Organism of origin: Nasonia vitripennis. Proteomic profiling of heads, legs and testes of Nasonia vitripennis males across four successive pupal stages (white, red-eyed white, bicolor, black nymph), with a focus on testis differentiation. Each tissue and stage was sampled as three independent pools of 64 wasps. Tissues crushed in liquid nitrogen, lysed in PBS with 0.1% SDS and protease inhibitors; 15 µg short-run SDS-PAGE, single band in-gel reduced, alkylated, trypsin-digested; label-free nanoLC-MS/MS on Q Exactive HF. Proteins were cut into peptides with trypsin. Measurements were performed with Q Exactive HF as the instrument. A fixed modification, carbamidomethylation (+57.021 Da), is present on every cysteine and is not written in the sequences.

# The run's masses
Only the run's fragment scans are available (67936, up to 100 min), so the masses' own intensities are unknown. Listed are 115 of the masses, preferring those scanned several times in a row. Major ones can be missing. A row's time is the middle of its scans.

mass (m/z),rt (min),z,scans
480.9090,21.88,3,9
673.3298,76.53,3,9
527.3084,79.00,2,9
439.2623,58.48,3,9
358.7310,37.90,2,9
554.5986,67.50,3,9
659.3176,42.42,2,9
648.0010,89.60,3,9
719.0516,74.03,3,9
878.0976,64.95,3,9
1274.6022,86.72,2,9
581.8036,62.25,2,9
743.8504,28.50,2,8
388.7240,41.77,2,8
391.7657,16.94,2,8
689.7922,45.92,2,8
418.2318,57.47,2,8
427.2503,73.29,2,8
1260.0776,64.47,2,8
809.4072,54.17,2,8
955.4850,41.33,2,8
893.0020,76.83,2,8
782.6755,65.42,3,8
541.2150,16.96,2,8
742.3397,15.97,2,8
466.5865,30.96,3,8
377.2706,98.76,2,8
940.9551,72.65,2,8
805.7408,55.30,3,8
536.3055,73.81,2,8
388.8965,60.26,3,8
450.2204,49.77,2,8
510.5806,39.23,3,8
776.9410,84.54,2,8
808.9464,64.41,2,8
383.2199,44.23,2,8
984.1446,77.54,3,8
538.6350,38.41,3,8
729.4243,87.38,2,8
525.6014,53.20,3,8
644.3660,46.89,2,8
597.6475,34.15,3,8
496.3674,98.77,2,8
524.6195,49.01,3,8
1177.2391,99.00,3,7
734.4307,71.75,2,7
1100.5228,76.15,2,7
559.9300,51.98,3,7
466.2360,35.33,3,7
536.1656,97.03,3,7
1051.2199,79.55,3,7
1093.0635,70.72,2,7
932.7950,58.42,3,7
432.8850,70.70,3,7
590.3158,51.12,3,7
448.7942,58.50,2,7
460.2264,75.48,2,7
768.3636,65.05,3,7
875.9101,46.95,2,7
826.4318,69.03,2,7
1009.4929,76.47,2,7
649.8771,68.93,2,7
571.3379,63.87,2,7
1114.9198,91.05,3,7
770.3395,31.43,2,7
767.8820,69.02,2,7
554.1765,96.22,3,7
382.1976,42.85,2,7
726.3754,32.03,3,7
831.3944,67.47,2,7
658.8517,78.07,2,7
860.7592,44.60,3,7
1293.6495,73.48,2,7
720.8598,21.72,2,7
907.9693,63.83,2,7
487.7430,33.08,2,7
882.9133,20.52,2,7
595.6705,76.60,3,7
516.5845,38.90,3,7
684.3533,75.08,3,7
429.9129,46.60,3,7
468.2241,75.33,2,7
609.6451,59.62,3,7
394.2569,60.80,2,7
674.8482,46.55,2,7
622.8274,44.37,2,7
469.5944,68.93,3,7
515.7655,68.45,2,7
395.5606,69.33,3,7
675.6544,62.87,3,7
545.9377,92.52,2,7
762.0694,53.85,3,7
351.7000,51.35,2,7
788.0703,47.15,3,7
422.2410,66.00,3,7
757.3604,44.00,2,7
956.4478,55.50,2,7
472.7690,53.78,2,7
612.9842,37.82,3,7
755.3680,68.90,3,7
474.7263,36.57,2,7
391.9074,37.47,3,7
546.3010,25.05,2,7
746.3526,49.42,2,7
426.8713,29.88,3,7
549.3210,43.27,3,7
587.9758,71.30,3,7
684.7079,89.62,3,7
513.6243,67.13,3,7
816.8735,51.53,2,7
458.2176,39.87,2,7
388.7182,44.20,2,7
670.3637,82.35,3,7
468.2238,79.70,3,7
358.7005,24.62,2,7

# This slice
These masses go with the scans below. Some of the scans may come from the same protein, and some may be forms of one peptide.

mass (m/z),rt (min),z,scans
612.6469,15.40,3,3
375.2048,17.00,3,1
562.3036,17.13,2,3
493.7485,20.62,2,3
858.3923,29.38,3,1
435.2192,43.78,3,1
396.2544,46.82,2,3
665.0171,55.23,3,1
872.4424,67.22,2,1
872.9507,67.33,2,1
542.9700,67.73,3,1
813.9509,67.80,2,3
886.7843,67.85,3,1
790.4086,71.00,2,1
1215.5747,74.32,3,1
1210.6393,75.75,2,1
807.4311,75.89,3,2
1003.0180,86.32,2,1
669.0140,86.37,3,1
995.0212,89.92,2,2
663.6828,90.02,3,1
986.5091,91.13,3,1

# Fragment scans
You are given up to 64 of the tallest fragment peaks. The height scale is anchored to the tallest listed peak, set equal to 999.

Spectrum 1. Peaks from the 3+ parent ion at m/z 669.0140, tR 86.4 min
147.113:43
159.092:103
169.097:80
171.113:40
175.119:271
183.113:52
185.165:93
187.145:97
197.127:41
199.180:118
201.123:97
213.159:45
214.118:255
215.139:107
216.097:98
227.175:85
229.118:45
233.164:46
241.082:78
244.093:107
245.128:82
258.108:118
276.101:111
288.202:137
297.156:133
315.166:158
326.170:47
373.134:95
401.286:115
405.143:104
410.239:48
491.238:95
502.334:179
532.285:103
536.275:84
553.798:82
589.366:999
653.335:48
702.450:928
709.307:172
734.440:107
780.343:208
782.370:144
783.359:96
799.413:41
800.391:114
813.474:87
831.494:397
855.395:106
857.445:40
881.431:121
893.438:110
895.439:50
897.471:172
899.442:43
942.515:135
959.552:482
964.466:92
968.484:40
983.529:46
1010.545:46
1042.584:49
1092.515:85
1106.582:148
Putative peptide: VNTLNEEVM[Oxidation]QEISTILR
Chance of being right: 99%
Close rivals: nothing close
From: Trifunctional enzyme subunit alpha, mitochondrial (A0A7M7GF85)
Marked peaks: 175.119: y1, 183.113: int IS-H2O, 187.145: int TL-CO, 197.127: int TL-H2O, 199.180: int IL-CO, 201.123: int IS, 214.118: b2, 215.139: int TL, 216.097: int NT, 227.175: int IL, 229.118: int EV, 244.093: int NE, 258.108: int QE, 276.101: int M[Oxidation]Q, 288.202: y2, 297.156: b3-H2O, 315.166: b3, 373.134: int NEE, 401.286: y3, 405.143: int M[Oxidation]QE, 410.239: b4-H2O, 502.334: y4, 553.798: y9^2+, 589.366: y5, 702.450: y6, 782.370: b7-H2O, 813.474: y7-H2O, 831.494: y7, 881.431: b8-H2O, 899.442: b8, 959.552: y8, 1042.584: y9-CH4SO, 1106.582: y9

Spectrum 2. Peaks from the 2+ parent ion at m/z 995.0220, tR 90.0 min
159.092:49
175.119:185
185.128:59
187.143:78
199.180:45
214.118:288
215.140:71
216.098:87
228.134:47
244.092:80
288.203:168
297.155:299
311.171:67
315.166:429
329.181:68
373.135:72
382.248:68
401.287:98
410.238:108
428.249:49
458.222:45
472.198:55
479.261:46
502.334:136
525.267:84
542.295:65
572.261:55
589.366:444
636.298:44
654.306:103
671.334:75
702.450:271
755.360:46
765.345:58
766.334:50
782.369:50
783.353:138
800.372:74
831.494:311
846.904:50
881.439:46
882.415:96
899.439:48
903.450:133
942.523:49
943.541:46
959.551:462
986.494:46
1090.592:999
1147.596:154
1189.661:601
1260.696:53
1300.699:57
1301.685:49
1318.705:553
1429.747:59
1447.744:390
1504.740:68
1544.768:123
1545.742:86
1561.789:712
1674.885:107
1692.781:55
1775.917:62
Relative to scan 1, this peptide measures about 15.99 Da lighter. Shared peaks include scan 1's y1, y2, y3, y4, y5, y6, y7 and y8. Moved by the same mass: that scan's y9 to 1090.592.
Putative peptide: VNTLNEEVMQEISTILR
Chance of being right: 99%
Close rivals: nothing close
From: Trifunctional enzyme subunit alpha, mitochondrial (A0A7M7GF85)
Marked peaks: 175.119: y1, 187.143: int TL-CO, 214.118: b2, 215.140: int TL, 216.098: int NT, 228.134: int LN, 244.092: int NE, 288.203: y2, 297.155: b3-H2O, 311.171: int NTL-H2O, 315.166: b3, 329.181: int NTL, 373.135: int NEE, 401.287: y3, 410.238: b4-H2O, 428.249: b4, 458.222: int TLNE, 502.334: y4, 525.267: b5-NH3, 542.295: b5, 589.366: y5, 654.306: b6-NH3, 671.334: b6, 702.450: y6, 782.369: b7-H2O, 783.353: b7-NH3, 800.372: b7, 831.494: y7, 881.439: b8-H2O, 882.415: b8-NH3, 899.439: b8, 942.523: y8-NH3, 959.551: y8, 1090.592: y9, 1189.661: y10, 1300.699: y11-H2O, 1301.685: y11-NH3, 1318.705: y11, 1447.744: y12, 1544.768: y13-NH3, 1561.789: y13, 1674.885: y14, 1775.917: y15

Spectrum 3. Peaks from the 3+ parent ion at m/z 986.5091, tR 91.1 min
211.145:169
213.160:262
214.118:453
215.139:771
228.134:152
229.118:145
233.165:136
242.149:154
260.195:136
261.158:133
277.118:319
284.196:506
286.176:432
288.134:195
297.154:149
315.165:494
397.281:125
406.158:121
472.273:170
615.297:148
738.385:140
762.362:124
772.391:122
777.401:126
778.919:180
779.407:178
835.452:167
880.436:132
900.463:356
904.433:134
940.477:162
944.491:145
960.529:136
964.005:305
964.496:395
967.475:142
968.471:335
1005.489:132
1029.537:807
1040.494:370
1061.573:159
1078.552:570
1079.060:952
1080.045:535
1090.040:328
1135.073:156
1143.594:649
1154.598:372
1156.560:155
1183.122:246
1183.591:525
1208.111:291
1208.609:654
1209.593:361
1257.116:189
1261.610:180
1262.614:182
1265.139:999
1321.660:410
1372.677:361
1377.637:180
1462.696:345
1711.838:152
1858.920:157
Putative peptide: VNTLNEEVMQEISTILRDVESNPAVR at M+1
Chance of being right: 90%
Close rivals: nothing close
From: Trifunctional enzyme subunit alpha, mitochondrial (A0A7M7GF85)
Marked peaks: 214.118: b2, 297.154: b3-H2O, 315.165: b3, 772.391: y7, 778.919: y14^2+, 835.452: y15^2+, 964.005: y17^2+, 968.471: y9-H2O, 1029.537: y18^2+, 1079.060: y19^2+, 1135.073: y20-NH3^2+, 1143.594: y20^2+, 1208.111: y21^2+, 1208.609: y21^2+ iso1, 1265.139: y22^2+, 1321.660: y23^2+

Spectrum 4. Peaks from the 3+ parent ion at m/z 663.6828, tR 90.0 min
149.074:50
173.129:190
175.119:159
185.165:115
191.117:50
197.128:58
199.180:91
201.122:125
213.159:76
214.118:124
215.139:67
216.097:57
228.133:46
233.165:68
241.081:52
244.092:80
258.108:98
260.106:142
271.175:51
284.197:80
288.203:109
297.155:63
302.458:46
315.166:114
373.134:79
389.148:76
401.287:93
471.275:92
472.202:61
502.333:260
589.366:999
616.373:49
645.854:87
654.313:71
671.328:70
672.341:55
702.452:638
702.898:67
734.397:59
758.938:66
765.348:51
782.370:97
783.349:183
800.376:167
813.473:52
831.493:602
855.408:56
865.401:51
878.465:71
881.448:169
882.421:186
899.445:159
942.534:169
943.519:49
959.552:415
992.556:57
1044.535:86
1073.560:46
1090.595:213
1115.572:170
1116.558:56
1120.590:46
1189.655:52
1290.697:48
Same neutral mass as scan 2, in a different charge state and at about the same time. Recurring here: scan 2's y3, y4, y5, y6, y7, y8, y9 and y10.
Putative peptide: VNTLNEEVMQEISTILR
Chance of being right: 99%
Close rivals: nothing close
From: Trifunctional enzyme subunit alpha, mitochondrial (A0A7M7GF85)
Marked peaks: 173.129: int IS-CO, 175.119: y1, 197.128: int TL-H2O, 201.122: int IS, 214.118: b2, 215.139: int TL, 216.097: int NT, 228.133: int LN, 244.092: int NE, 258.108: int QE, 260.106: int MQ, 271.175: y2-NH3, 288.203: y2, 297.155: b3-H2O, 315.166: b3, 373.134: int NEE, 389.148: int MQE, 401.287: y3, 471.275: y8-H2O^2+, 472.202: int NEEV, 502.333: y4, 589.366: y5, 654.313: b6-NH3, 671.328: b6, 702.452: y6, 782.370: b7-H2O, 783.349: b7-NH3, 800.376: b7, 813.473: y7-H2O, 831.493: y7, 882.421: b8-NH3, 899.445: b8, 942.534: y8-NH3, 959.552: y8, 1073.560: y9-NH3, 1090.595: y9, 1189.655: y10

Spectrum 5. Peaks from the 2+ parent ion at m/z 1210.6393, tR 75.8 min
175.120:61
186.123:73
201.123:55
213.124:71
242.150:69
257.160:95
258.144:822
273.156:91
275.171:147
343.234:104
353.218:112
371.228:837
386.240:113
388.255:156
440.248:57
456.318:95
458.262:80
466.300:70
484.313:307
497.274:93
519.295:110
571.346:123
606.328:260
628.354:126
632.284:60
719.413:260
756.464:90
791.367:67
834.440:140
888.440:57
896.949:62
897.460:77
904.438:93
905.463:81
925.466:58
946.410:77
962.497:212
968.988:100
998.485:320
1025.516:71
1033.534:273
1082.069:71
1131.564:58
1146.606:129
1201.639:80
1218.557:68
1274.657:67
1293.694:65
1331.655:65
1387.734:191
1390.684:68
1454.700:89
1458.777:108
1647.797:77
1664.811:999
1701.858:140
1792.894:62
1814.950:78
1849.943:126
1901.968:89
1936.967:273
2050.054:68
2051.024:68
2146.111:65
Putative peptide: SAVLISGKPNCFIAGADISMLQK
Chance of being right: 99%
Close rivals: nothing close
From: Trifunctional enzyme subunit alpha, mitochondrial (A0A7M7GF85)
Marked peaks: 186.123: int GK, 201.123: int IS, 242.150: int LQ, 257.160: y2-H2O, 258.144: b3, 273.156: int SGK, 275.171: y2, 343.234: a4, 353.218: b4-H2O, 371.228: b4, 386.240: int ISGK, 388.255: y3, 456.318: a5, 466.300: b5-H2O, 484.313: b5, 519.295: y4, 571.346: b6, 606.328: y5, 632.284: int PNCFI, 719.413: y6, 756.464: b8, 834.440: y7, 888.440: y8-NH3, 896.949: y16^2+, 905.463: y8, 925.466: y17^2+, 962.497: y9, 968.988: y18^2+, 1025.516: y19^2+, 1033.534: y10, 1082.069: y20^2+, 1146.606: y11, 1201.639: precursor-H2O^2+, 1274.657: b12, 1293.694: y12, 1387.734: b13, 1458.777: b14, 1647.797: y15-NH3, 1664.811: y15, 1701.858: b17, 1792.894: y16, 1814.950: b18, 1849.943: y17, 1901.968: b19, 1936.967: y18, 2050.054: y19, 2146.111: b21

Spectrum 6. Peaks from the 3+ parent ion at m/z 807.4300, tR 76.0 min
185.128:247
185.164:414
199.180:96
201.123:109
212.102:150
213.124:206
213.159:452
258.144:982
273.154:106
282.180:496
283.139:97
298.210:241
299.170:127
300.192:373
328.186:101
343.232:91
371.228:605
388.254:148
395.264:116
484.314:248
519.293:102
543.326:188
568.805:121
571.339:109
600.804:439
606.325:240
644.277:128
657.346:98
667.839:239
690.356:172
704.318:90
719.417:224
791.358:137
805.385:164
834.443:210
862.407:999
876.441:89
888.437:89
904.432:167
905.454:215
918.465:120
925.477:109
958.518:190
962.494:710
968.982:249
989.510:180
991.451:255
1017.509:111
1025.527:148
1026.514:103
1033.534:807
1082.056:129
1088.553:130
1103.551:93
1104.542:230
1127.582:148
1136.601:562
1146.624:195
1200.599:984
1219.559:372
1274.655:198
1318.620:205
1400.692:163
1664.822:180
Same neutral mass as scan 5, at another charge and at about the same time. Recurring here: scan 5's y9, y10, y11, y15, y17^2+, y18^2+, y19^2+ and y20^2+.
Putative peptide: SAVLISGKPNCFIAGADISMLQK
Chance of being right: 99%
Close rivals: nothing close
From: Trifunctional enzyme subunit alpha, mitochondrial (A0A7M7GF85)
Marked peaks: 258.144: b3, 273.154: int SGK, 343.232: a4, 371.228: b4, 388.254: y3, 484.314: b5, 519.293: y4, 571.339: b6, 606.325: y5, 719.417: y6, 834.443: y7, 888.437: y8-NH3, 925.477: y17^2+, 962.494: y9, 968.982: y18^2+, 1025.527: y19^2+, 1033.534: y10, 1082.056: y20^2+, 1127.582: b11, 1146.624: y11, 1274.655: b12, 1664.822: y15
Likely co-fragmented peptide: LVSLPNALDM[Oxidation]PLTGR [z=2] - 213.159: b2, 300.192: b3, 543.326: y5, 690.356: y6, 805.385: y7, 918.465: y8, 989.510: y9, 1103.551: y10, 1200.599: y11

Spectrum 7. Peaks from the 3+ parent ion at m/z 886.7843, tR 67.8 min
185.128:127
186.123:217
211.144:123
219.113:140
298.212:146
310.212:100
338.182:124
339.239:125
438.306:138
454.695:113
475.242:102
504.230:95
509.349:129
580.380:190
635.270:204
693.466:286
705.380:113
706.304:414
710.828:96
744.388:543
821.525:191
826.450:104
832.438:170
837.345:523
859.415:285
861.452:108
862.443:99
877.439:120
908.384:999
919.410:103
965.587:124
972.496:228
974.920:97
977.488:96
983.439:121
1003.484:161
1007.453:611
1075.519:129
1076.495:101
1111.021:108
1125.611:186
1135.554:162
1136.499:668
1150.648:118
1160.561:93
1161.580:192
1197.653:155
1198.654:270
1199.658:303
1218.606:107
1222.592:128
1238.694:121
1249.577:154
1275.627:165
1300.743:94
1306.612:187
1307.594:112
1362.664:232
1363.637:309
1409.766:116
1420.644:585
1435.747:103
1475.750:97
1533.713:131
Putative peptide: KPIVAAIQGSCLGGGLEVAMACHYR
Chance of being right: 99%
Close rivals: nothing close
From: Trifunctional enzyme subunit alpha, mitochondrial (A0A7M7GF85)
Marked peaks: 211.144: b4-NH3^2+, 310.212: int PIV, 338.182: y2, 339.239: b3, 438.306: b4, 454.695: y7^2+, 475.242: y3, 504.230: y8^2+, 509.349: b5, 580.380: b6, 635.270: y4, 693.466: b7, 705.380: b15^2+, 706.304: y5, 710.828: y13^2+, 821.525: b8, 826.450: b17^2+, 837.345: y6, 908.384: y7, 919.410: y17^2+, 965.587: b10, 974.920: y18-NH3^2+, 983.439: y18^2+, 1007.453: y8, 1111.021: y21^2+, 1125.611: b11, 1136.499: y9, 1160.561: y22^2+, 1238.694: b12, 1249.577: y10, 1306.612: y11, 1363.637: y12, 1409.766: b15, 1420.644: y13, 1533.713: y14
Likely co-fragmented peptide: AIIISGGPSSVYAVDAPR [z=2] - 185.128: b2, 298.212: b3, 1218.606: y12, 1275.627: y13, 1362.664: y14, 1475.750: y15

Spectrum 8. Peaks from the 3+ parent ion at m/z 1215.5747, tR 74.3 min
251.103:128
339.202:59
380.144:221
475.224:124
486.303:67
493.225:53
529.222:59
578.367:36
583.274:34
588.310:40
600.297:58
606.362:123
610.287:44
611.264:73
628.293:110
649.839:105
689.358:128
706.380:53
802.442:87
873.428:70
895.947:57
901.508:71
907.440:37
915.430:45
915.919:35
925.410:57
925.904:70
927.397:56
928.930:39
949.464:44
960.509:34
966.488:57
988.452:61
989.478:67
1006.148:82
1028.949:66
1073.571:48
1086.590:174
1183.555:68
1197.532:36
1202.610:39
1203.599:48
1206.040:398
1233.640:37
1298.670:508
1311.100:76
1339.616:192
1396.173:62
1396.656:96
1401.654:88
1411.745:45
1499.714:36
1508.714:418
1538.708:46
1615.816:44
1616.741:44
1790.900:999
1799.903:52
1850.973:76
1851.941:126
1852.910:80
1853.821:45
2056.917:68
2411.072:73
Putative peptide: GNIEDVPQLGPIPQEPEEYHGIQDDEEEPITR at M+1
Chance of being right: 90%
Close rivals: nothing close
From: Malectin domain-containing protein (A0A7M7PY66)
Marked peaks: 339.202: int PQL, 486.303: y4, 529.222: b5, 600.297: a6, 606.362: int PQLGPI, 610.287: b6-H2O, 611.264: b6-NH3, 628.293: b6, 873.428: y7, 915.919: y15^2+, 949.464: b9-NH3, 966.488: b9, 988.452: y8, 1028.949: y17^2+, 1197.532: y20-NH3^2+, 1206.040: y20^2+, 1233.640: b12, 1311.100: y22^2+, 1339.616: y23^2+, 1396.173: y24^2+, 1401.654: y12, 1499.714: y26-H2O^2+, 1508.714: y26^2+, 1538.708: y13, 2056.917: y17, 2411.072: y20

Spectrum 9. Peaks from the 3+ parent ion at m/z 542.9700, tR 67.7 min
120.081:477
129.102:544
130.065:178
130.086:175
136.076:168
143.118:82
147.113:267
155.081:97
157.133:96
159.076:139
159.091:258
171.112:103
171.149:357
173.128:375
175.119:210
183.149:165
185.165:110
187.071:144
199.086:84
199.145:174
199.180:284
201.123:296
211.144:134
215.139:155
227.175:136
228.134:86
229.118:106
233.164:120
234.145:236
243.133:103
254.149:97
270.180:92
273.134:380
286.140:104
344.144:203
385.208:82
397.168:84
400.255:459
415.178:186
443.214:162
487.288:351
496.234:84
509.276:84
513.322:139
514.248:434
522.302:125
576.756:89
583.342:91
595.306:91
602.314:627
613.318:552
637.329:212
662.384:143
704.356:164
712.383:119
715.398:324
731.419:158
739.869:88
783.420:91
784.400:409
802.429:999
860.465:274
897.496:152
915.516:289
Putative peptide: VVEDVAVISIDSPGVK
Chance of being right: 98%
Close rivals: nothing close
From: Trifunctional enzyme subunit alpha, mitochondrial (A0A7M7GF85)
Marked peaks: 129.102: y1-H2O, 130.086: y1-NH3, 147.113: y1, 171.149: a2, 199.145: b2, 254.149: int PGV, 270.180: int VAV, 286.140: int DVA, 344.144: int VED, 385.208: int DVAV, 400.255: y4, 443.214: b4, 487.288: y5, 595.306: b6-H2O, 602.314: y6, 613.318: b6, 712.383: b7, 715.398: y7, 802.429: y8, 897.496: y9-H2O, 915.516: y9

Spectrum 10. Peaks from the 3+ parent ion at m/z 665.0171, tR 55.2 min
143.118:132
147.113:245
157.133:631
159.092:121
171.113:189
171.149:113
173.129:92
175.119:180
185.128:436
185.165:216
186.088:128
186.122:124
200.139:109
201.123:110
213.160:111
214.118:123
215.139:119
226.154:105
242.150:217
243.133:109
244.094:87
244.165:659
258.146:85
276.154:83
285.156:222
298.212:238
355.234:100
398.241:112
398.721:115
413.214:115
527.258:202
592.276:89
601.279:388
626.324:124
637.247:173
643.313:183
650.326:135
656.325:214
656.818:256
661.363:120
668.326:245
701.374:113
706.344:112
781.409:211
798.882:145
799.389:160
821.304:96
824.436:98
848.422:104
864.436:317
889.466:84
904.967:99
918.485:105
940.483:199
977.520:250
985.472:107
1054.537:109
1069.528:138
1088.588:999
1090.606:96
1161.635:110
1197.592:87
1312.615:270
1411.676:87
Putative peptide: AILVNAVDQESNLVNHEK
Chance of being right: 99%
Close rivals: nothing close
From: PHD-type domain-containing protein (A0A7M7QBP3)
Marked peaks: 147.113: y1, 157.133: a2, 185.128: b2, 258.146: y2-H2O, 276.154: y2, 285.156: int VNA, 298.212: b3, 398.241: int LVNA, 413.214: y3, 527.258: y4, 626.324: y5, 656.818: y11^2+, 706.344: y12^2+, 798.882: y14^2+, 799.389: y14^2+ iso1, 848.422: y15^2+, 904.967: y16^2+, 940.483: y8, 1069.528: y9, 1197.592: y10, 1312.615: y11, 1411.676: y12

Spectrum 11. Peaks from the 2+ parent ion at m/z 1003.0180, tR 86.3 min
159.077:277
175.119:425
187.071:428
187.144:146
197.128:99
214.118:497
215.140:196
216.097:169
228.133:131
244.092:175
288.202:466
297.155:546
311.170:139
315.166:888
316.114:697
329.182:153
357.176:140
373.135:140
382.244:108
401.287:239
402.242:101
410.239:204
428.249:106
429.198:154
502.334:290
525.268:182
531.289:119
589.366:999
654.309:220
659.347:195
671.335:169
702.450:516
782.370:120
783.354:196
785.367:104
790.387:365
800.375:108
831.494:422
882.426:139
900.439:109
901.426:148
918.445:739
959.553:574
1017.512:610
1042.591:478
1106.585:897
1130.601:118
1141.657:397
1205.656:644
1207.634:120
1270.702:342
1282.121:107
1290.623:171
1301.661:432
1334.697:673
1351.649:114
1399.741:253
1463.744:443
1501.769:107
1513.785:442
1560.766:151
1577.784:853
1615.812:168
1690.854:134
Same neutral mass as scan 1, in a different charge state and at about the same time. Recurring here: scan 1's y2, y3, y4, y5, y6, y7, y8 and y9.
Putative peptide: VNTLNEEVM[Oxidation]QEISTILR
Chance of being right: 99%
Close rivals: nothing close
From: Trifunctional enzyme subunit alpha, mitochondrial (A0A7M7GF85)
Marked peaks: 175.119: y1, 187.144: int TL-CO, 197.128: int TL-H2O, 214.118: b2, 215.140: int TL, 216.097: int NT, 228.133: int LN, 244.092: int NE, 288.202: y2, 297.155: b3-H2O, 311.170: int NTL-H2O, 315.166: b3, 329.182: int NTL, 357.176: int LNE, 373.135: int NEE, 401.287: y3, 410.239: b4-H2O, 428.249: b4, 502.334: y4, 525.268: b5-NH3, 589.366: y5, 654.309: b6-NH3, 671.335: b6, 702.450: y6, 782.370: b7-H2O, 783.354: b7-NH3, 800.375: b7, 831.494: y7, 882.426: b8-NH3, 959.553: y8, 1042.591: y9-CH4SO, 1106.585: y9, 1141.657: y10-CH4SO, 1205.656: y10, 1270.702: y11-CH4SO, 1334.697: y11, 1399.741: y12-CH4SO, 1463.744: y12, 1513.785: y13-CH4SO, 1560.766: y13-NH3, 1577.784: y13, 1690.854: y14
Likely co-fragmented peptide: DAEIENLDNELHNSIGNLVQMQENLR [z=3] - 187.071: b2, 316.114: b3, 429.198: b4, 531.289: y4, 659.347: y5, 785.367: b7, 790.387: y6, 918.445: y7, 1017.512: y8, 1130.601: y9, 1301.661: y11, 1501.769: y13, 1615.812: y14

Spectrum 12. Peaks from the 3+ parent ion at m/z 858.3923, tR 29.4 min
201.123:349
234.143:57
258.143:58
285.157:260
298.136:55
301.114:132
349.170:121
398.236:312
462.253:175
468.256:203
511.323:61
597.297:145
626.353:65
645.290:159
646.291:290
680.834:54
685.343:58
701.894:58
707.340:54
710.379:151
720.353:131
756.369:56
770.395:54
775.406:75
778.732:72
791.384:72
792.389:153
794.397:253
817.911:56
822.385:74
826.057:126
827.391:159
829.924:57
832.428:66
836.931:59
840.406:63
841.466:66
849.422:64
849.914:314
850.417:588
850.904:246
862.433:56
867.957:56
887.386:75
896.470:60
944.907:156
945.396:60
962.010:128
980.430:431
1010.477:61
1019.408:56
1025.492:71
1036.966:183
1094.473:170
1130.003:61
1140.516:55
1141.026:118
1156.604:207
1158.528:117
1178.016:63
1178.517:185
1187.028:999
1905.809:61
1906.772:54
Putative peptide: TVGGADIADESAERTDATTDEPHSK
Chance of being right: 90%
Close rivals: nothing close
From: PHD-type domain-containing protein (A0A7M7QBP3)
Marked peaks: 201.123: b2, 234.143: y2, 258.143: b3, 285.157: int VGGA, 301.114: int GGAD, 468.256: y4, 597.297: y5, 685.343: b8, 887.386: y16^2+, 944.907: y17^2+, 980.430: y18^2+, 1036.966: y19^2+, 1094.473: y20^2+, 1130.003: y21^2+, 1158.528: y22^2+, 1178.016: y23-H2O^2+, 1178.517: y23-NH3^2+, 1187.028: y23^2+

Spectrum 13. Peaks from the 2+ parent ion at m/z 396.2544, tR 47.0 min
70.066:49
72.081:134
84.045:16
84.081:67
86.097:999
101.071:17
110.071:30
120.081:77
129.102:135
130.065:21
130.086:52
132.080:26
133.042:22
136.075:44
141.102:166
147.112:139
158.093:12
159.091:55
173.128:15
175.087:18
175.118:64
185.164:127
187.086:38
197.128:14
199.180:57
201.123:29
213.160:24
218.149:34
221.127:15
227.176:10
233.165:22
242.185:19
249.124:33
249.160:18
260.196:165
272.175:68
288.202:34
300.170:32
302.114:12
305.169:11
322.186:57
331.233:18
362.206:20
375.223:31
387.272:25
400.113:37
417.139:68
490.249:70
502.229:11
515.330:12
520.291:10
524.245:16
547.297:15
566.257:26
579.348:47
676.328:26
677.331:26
Putative peptide: none found

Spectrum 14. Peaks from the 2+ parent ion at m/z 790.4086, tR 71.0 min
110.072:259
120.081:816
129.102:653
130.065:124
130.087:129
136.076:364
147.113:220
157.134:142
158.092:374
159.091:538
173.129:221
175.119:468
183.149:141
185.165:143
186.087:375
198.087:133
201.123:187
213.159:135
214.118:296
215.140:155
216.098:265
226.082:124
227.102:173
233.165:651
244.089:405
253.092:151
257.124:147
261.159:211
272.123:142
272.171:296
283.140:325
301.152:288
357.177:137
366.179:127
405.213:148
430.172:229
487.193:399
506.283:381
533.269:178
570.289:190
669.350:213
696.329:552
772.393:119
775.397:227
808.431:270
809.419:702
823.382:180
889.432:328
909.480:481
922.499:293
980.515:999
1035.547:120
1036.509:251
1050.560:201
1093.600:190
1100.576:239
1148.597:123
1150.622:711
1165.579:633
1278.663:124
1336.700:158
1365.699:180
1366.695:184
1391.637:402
Putative peptide: VNSIDQILYQTER at M+1
Chance of being right: 99%
Close rivals: nothing close
From: Malectin domain-containing protein (A0A7M7PY66)
Marked peaks: 136.076: imm. Y, 158.092: y1-NH3, 175.119: y1, 214.118: b2, 283.140: b3-H2O, 301.152: b3, 357.177: int IDQ, 405.213: y3, 533.269: y4, 696.329: y5, 809.419: y6, 922.499: y7, 1050.560: y8, 1165.579: y9, 1278.663: y10, 1365.699: y11, 1366.695: y11 iso1

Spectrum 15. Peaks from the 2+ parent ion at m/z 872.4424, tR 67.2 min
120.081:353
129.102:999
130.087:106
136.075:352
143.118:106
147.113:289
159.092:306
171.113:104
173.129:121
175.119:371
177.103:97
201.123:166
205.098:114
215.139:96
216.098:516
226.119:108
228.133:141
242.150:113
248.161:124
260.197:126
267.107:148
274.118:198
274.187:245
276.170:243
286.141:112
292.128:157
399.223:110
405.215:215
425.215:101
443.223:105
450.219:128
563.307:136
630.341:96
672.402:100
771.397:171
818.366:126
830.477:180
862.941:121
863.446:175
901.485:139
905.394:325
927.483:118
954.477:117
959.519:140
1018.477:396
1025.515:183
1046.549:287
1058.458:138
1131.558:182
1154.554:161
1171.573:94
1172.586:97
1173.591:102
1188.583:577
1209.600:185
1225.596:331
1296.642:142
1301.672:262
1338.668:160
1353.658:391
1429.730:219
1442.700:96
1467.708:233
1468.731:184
Putative peptide: SQVGALGILSNGEEDVR
Chance of being right: 90%
Close rivals: nothing close
From: PHD-type domain-containing protein (A0A7M7QBP3)
Marked peaks: 175.119: y1, 216.098: b2, 228.133: int VGA, 242.150: int GAL, 274.187: y2, 425.215: b5-H2O, 443.223: b5, 818.366: y7, 863.446: precursor-H2O^2+, 905.394: y8, 1018.477: y9, 1131.558: y10, 1188.583: y11, 1209.600: b13-NH3, 1301.672: y12, 1429.730: y14
Likely co-fragmented peptide: GFSVGSYSESAGVEVIR [z=2] - 205.098: b2, 292.128: b3, 672.402: y6, 830.477: y8, 959.519: y9, 1046.549: y10, 1296.642: y12, 1353.658: y13

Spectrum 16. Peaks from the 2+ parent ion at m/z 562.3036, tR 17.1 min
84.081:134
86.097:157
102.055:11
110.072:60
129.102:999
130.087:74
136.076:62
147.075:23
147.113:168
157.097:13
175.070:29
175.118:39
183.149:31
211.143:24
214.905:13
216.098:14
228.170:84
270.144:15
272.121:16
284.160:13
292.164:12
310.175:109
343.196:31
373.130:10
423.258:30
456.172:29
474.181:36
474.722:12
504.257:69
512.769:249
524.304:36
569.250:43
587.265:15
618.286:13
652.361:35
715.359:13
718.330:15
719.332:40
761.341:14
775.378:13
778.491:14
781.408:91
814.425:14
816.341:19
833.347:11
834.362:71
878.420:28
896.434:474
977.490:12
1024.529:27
Putative peptide: VKDEQTLYK
Chance of being right: 99%
Close rivals: nothing close
From: Trifunctional enzyme subunit alpha, mitochondrial (A0A7M7GF85)
Marked peaks: 84.081: imm. K-NH3, 86.097: imm. L/I, 102.055: imm. E, 129.102: y1-H2O, 130.087: y1-NH3, 136.076: imm. Y, 147.113: y1, 211.143: b2-NH3, 228.170: b2, 292.164: y2-H2O, 310.175: y2, 343.196: b3, 423.258: y3, 474.181: int DEQT, 504.257: y8-NH3^2+, 512.769: y8^2+, 524.304: y4, 652.361: y5, 781.408: y6, 814.425: b7, 878.420: y7-H2O, 896.434: y7, 977.490: b8, 1024.529: y8

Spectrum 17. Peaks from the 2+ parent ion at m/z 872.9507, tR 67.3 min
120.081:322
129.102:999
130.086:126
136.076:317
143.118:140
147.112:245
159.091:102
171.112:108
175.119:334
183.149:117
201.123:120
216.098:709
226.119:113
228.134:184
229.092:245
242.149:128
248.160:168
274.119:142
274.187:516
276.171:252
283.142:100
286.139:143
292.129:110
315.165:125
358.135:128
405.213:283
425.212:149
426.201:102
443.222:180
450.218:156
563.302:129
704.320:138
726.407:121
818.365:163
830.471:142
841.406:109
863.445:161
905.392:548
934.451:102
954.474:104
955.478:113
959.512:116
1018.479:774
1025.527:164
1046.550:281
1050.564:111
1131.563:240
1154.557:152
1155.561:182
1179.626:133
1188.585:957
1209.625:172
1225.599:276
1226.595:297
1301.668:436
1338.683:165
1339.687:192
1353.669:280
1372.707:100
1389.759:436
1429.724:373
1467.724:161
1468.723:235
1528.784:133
Putative peptide: SQVGALGILSNGEEDVR at M+1
Chance of being right: 99%
Close rivals: nothing close
From: PHD-type domain-containing protein (A0A7M7QBP3)
Marked peaks: 143.118: int LG-CO, 171.112: int LG, 175.119: y1, 201.123: int LS, 216.098: b2, 228.134: int QV, 242.149: int GAL, 274.187: y2, 315.165: b3, 425.212: b5-H2O, 426.201: b5-NH3, 443.222: b5, 704.320: y6, 726.407: b8, 818.365: y7, 863.445: precursor-H2O^2+, 905.392: y8, 1018.479: y9, 1131.563: y10, 1188.585: y11, 1301.668: y12, 1372.707: y13, 1429.724: y14, 1528.784: y15

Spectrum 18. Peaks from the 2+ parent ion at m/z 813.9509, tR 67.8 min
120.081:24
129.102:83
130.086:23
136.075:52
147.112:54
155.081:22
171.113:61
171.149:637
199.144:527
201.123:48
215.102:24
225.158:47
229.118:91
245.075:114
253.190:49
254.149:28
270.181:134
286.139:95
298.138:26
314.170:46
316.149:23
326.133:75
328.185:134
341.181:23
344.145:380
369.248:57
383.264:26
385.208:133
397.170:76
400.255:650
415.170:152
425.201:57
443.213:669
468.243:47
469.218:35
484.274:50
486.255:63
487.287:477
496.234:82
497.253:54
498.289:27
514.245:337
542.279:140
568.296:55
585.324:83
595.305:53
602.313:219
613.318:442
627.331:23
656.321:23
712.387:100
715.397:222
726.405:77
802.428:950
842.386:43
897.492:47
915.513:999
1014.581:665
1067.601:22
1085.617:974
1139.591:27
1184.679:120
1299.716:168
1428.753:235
The same neutral mass as scan 9, at another charge and at about the same time. Shared peaks include that scan's b7, y1, y4, y5, y6, y7, y8 and y9.
Putative peptide: VVEDVAVISIDSPGVK
Chance of being right: 99%
Close rivals: nothing close
From: Trifunctional enzyme subunit alpha, mitochondrial (A0A7M7GF85)
Marked peaks: 129.102: y1-H2O, 130.086: y1-NH3, 147.112: y1, 155.081: int PG, 171.113: int VA, 171.149: a2, 199.144: b2, 201.123: int IS, 215.102: int DV, 229.118: int VE, 245.075: int ED, 254.149: int PGV, 270.181: int VAV, 286.139: int DVA, 298.138: int SID-H2O, 316.149: int SID, 326.133: int VED-H2O, 328.185: b3, 341.181: int SPGV, 344.145: int VED, 383.264: int VAVI, 385.208: int DVAV, 400.255: y4, 425.201: b4-H2O, 443.213: b4, 487.287: y5, 542.279: b5, 585.324: a6, 595.305: b6-H2O, 602.313: y6, 613.318: b6, 712.387: b7, 715.397: y7, 802.428: y8, 915.513: y9, 1014.581: y10, 1067.601: y11-H2O, 1085.617: y11, 1184.679: y12, 1299.716: y13, 1428.753: y14

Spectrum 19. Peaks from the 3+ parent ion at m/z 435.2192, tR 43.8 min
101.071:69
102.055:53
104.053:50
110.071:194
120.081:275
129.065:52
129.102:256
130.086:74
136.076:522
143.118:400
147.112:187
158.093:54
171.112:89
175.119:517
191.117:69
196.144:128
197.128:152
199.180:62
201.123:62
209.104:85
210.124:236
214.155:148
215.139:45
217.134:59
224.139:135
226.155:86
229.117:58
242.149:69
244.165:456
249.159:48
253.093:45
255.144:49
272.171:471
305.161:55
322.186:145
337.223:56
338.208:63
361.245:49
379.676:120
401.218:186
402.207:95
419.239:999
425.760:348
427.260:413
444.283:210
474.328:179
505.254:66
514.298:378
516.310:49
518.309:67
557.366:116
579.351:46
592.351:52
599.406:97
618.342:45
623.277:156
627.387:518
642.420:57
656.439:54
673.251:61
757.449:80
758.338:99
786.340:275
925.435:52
Putative peptide: GIAHDEYVPFR
Chance of being right: 99%
Close rivals: nothing close
From: Malectin domain-containing protein (A0A7M7PY66)
Marked peaks: 102.055: imm. E, 110.071: imm. H, 120.081: imm. F, 136.076: imm. Y, 143.118: a2, 158.093: y1-NH3, 171.112: b2, 175.119: y1, 197.128: int VP, 209.104: int AH, 210.124: y3^2+, 214.155: a3, 224.139: b3-H2O, 242.149: b3, 253.093: int HD, 305.161: y2-NH3, 322.186: y2, 419.239: y3, 518.309: y4, 623.277: b6, 786.340: b7, 925.435: y7

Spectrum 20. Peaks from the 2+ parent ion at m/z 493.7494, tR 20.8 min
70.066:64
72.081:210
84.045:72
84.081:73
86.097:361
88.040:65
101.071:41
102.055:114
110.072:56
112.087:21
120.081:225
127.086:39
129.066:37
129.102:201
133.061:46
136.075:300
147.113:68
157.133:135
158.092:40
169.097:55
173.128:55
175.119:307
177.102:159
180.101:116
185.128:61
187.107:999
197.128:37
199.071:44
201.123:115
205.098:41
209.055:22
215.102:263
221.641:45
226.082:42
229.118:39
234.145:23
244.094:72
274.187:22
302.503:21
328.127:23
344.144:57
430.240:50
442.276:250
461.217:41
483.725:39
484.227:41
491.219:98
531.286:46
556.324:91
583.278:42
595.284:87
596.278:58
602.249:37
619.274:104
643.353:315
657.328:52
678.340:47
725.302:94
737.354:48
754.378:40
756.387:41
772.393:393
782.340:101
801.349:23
Putative peptide: DVESNPAVR
Chance of being right: 99%
Close rivals: nothing close
From: Trifunctional enzyme subunit alpha, mitochondrial (A0A7M7GF85)
Marked peaks: 70.066: imm. P, 72.081: imm. V, 84.045: imm. E-H2O, 88.040: a1, 102.055: imm. E, 112.087: imm. R-NH3, 158.092: y1-NH3, 169.097: int PA, 175.119: y1, 187.107: a2, 201.123: int VE-CO, 215.102: b2, 221.641: y4^2+, 229.118: int VE, 274.187: y2, 344.144: b3, 442.276: y4, 556.324: y5, 643.353: y6, 754.378: y7-H2O, 772.393: y7

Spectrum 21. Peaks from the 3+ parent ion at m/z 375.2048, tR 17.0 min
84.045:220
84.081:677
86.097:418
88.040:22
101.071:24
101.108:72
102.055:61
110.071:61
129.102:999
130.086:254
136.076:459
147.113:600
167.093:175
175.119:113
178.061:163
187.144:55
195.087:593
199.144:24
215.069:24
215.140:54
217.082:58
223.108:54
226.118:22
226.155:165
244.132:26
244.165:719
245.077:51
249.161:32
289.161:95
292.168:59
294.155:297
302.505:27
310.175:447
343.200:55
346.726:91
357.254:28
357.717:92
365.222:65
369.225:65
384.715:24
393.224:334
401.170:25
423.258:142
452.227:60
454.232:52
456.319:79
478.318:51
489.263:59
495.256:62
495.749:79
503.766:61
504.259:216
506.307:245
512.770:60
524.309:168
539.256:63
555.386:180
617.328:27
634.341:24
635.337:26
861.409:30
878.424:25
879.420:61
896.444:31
The same neutral mass as scan 16, in a different charge state and at about the same time. Shared peaks include that scan's b3, y1, y2, y3, y4, y7 and y8^2+.
Putative peptide: VKDEQTLYK
Chance of being right: 99%
Close rivals: nothing close
From: Trifunctional enzyme subunit alpha, mitochondrial (A0A7M7GF85)
Marked peaks: 84.045: imm. E-H2O, 84.081: imm. K-NH3, 86.097: imm. L/I, 88.040: imm. D, 101.071: imm. Q, 101.108: imm. K, 102.055: imm. E, 129.102: y1-H2O, 130.086: y1-NH3, 136.076: imm. Y, 147.113: y1, 292.168: y2-H2O, 310.175: y2, 343.200: b3, 423.258: y3, 454.232: b4-H2O, 503.766: y8-H2O^2+, 504.259: y8-NH3^2+, 506.307: y4-H2O, 512.770: y8^2+, 524.309: y4, 635.337: y5-NH3, 878.424: y7-H2O, 879.420: y7-NH3, 896.444: y7
Likely co-fragmented peptide: GHVVIPK [z=2] - 195.087: b2, 244.165: y2, 294.155: b3, 393.224: b4, 456.319: y4, 555.386: y5

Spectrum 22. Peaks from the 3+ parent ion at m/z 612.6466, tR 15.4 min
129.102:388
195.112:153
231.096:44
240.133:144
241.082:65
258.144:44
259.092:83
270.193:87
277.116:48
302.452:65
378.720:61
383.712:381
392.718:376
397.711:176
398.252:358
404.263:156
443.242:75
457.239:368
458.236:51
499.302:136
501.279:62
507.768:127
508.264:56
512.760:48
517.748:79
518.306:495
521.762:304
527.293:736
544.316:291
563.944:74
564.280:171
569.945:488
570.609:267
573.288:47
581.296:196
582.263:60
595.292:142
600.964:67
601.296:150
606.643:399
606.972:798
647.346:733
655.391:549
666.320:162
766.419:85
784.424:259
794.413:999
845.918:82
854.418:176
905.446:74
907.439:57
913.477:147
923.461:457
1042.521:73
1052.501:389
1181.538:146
Putative peptide: unknown

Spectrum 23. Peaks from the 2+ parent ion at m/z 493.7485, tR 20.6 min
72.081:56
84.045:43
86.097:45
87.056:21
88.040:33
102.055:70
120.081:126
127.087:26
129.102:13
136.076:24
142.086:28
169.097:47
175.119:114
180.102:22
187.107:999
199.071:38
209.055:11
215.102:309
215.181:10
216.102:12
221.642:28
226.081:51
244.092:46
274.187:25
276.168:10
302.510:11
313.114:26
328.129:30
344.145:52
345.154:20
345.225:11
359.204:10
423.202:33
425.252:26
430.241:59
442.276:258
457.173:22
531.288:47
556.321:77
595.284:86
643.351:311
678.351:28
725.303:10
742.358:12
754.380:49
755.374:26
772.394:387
The same precursor as scan 20 and at about the same time. Recurring here: scan 20's b3, y1, y2, y4, y4^2+, y5, y6 and y7.
Putative peptide: DVESNPAVR
Chance of being right: 99%
Close rivals: nothing close
From: Trifunctional enzyme subunit alpha, mitochondrial (A0A7M7GF85)
Marked peaks: 72.081: imm. V, 84.045: imm. E-H2O, 87.056: imm. N, 88.040: a1, 102.055: imm. E, 169.097: int PA, 175.119: y1, 187.107: a2, 215.102: b2, 221.642: y4^2+, 274.187: y2, 344.145: b3, 345.225: y3, 425.252: y4-NH3, 442.276: y4, 556.321: y5, 643.351: y6, 754.380: y7-H2O, 755.374: y7-NH3, 772.394: y7

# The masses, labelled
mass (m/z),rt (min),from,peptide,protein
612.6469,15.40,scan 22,unknown,-
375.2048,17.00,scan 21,VKDEQTLYK,"Trifunctional enzyme subunit alpha, mitochondrial (A0A7M7GF85)"
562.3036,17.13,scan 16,VKDEQTLYK,"Trifunctional enzyme subunit alpha, mitochondrial (A0A7M7GF85)"
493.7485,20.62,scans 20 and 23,DVESNPAVR,"Trifunctional enzyme subunit alpha, mitochondrial (A0A7M7GF85)"
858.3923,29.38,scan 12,TVGGADIADESAERTDATTDEPHSK,PHD-type domain-containing protein (A0A7M7QBP3)
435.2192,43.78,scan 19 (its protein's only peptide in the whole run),GIAHDEYVPFR,Malectin domain-containing protein (A0A7M7PY66) (rests on one peptide)
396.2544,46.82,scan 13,unknown,-
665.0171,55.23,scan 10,AILVNAVDQESNLVNHEK,PHD-type domain-containing protein (A0A7M7QBP3)
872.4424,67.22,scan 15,SQVGALGILSNGEEDVR,PHD-type domain-containing protein (A0A7M7QBP3)
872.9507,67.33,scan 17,SQVGALGILSNGEEDVR at M+1,PHD-type domain-containing protein (A0A7M7QBP3)
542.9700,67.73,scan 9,VVEDVAVISIDSPGVK,"Trifunctional enzyme subunit alpha, mitochondrial (A0A7M7GF85)"
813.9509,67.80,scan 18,VVEDVAVISIDSPGVK,"Trifunctional enzyme subunit alpha, mitochondrial (A0A7M7GF85)"
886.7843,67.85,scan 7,KPIVAAIQGSCLGGGLEVAMACHYR,"Trifunctional enzyme subunit alpha, mitochondrial (A0A7M7GF85)"
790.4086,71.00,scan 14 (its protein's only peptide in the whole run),VNSIDQILYQTER at M+1,Malectin domain-containing protein (A0A7M7PY66) (rests on one peptide)
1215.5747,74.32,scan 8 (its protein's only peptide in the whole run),GNIEDVPQLGPIPQEPEEYHGIQDDEEEPITR at M+1,Malectin domain-containing protein (A0A7M7PY66) (rests on one peptide)
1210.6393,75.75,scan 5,SAVLISGKPNCFIAGADISMLQK,"Trifunctional enzyme subunit alpha, mitochondrial (A0A7M7GF85)"
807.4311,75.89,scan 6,SAVLISGKPNCFIAGADISMLQK,"Trifunctional enzyme subunit alpha, mitochondrial (A0A7M7GF85)"
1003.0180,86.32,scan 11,VNTLNEEVM[Oxidation]QEISTILR,"Trifunctional enzyme subunit alpha, mitochondrial (A0A7M7GF85)"
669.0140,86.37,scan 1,VNTLNEEVM[Oxidation]QEISTILR,"Trifunctional enzyme subunit alpha, mitochondrial (A0A7M7GF85)"
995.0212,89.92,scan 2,VNTLNEEVMQEISTILR,"Trifunctional enzyme subunit alpha, mitochondrial (A0A7M7GF85)"
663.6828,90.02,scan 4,VNTLNEEVMQEISTILR,"Trifunctional enzyme subunit alpha, mitochondrial (A0A7M7GF85)"
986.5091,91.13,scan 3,VNTLNEEVMQEISTILRDVESNPAVR at M+1,"Trifunctional enzyme subunit alpha, mitochondrial (A0A7M7GF85)"

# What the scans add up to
- Scans 1, 2, 3, 4, 5, 6, 7, 9, 11, 16, 18, 20, 21 and 23: 7 peptides of Trifunctional enzyme subunit alpha, mitochondrial (A0A7M7GF85). These scans cover residues 46-119 and 136-160 of its 765 residues.
- Scans 8, 14 and 19: 3 peptides of Malectin domain-containing protein (A0A7M7PY66). These scans cover residues 74-86, 146-156 and 198-229 of its 270 residues.
- Scans 10, 12, 15 and 17: 3 peptides of PHD-type domain-containing protein (A0A7M7QBP3). These scans cover residues 487-503, 1886-1903 and 2803-2827 of its 4393 residues.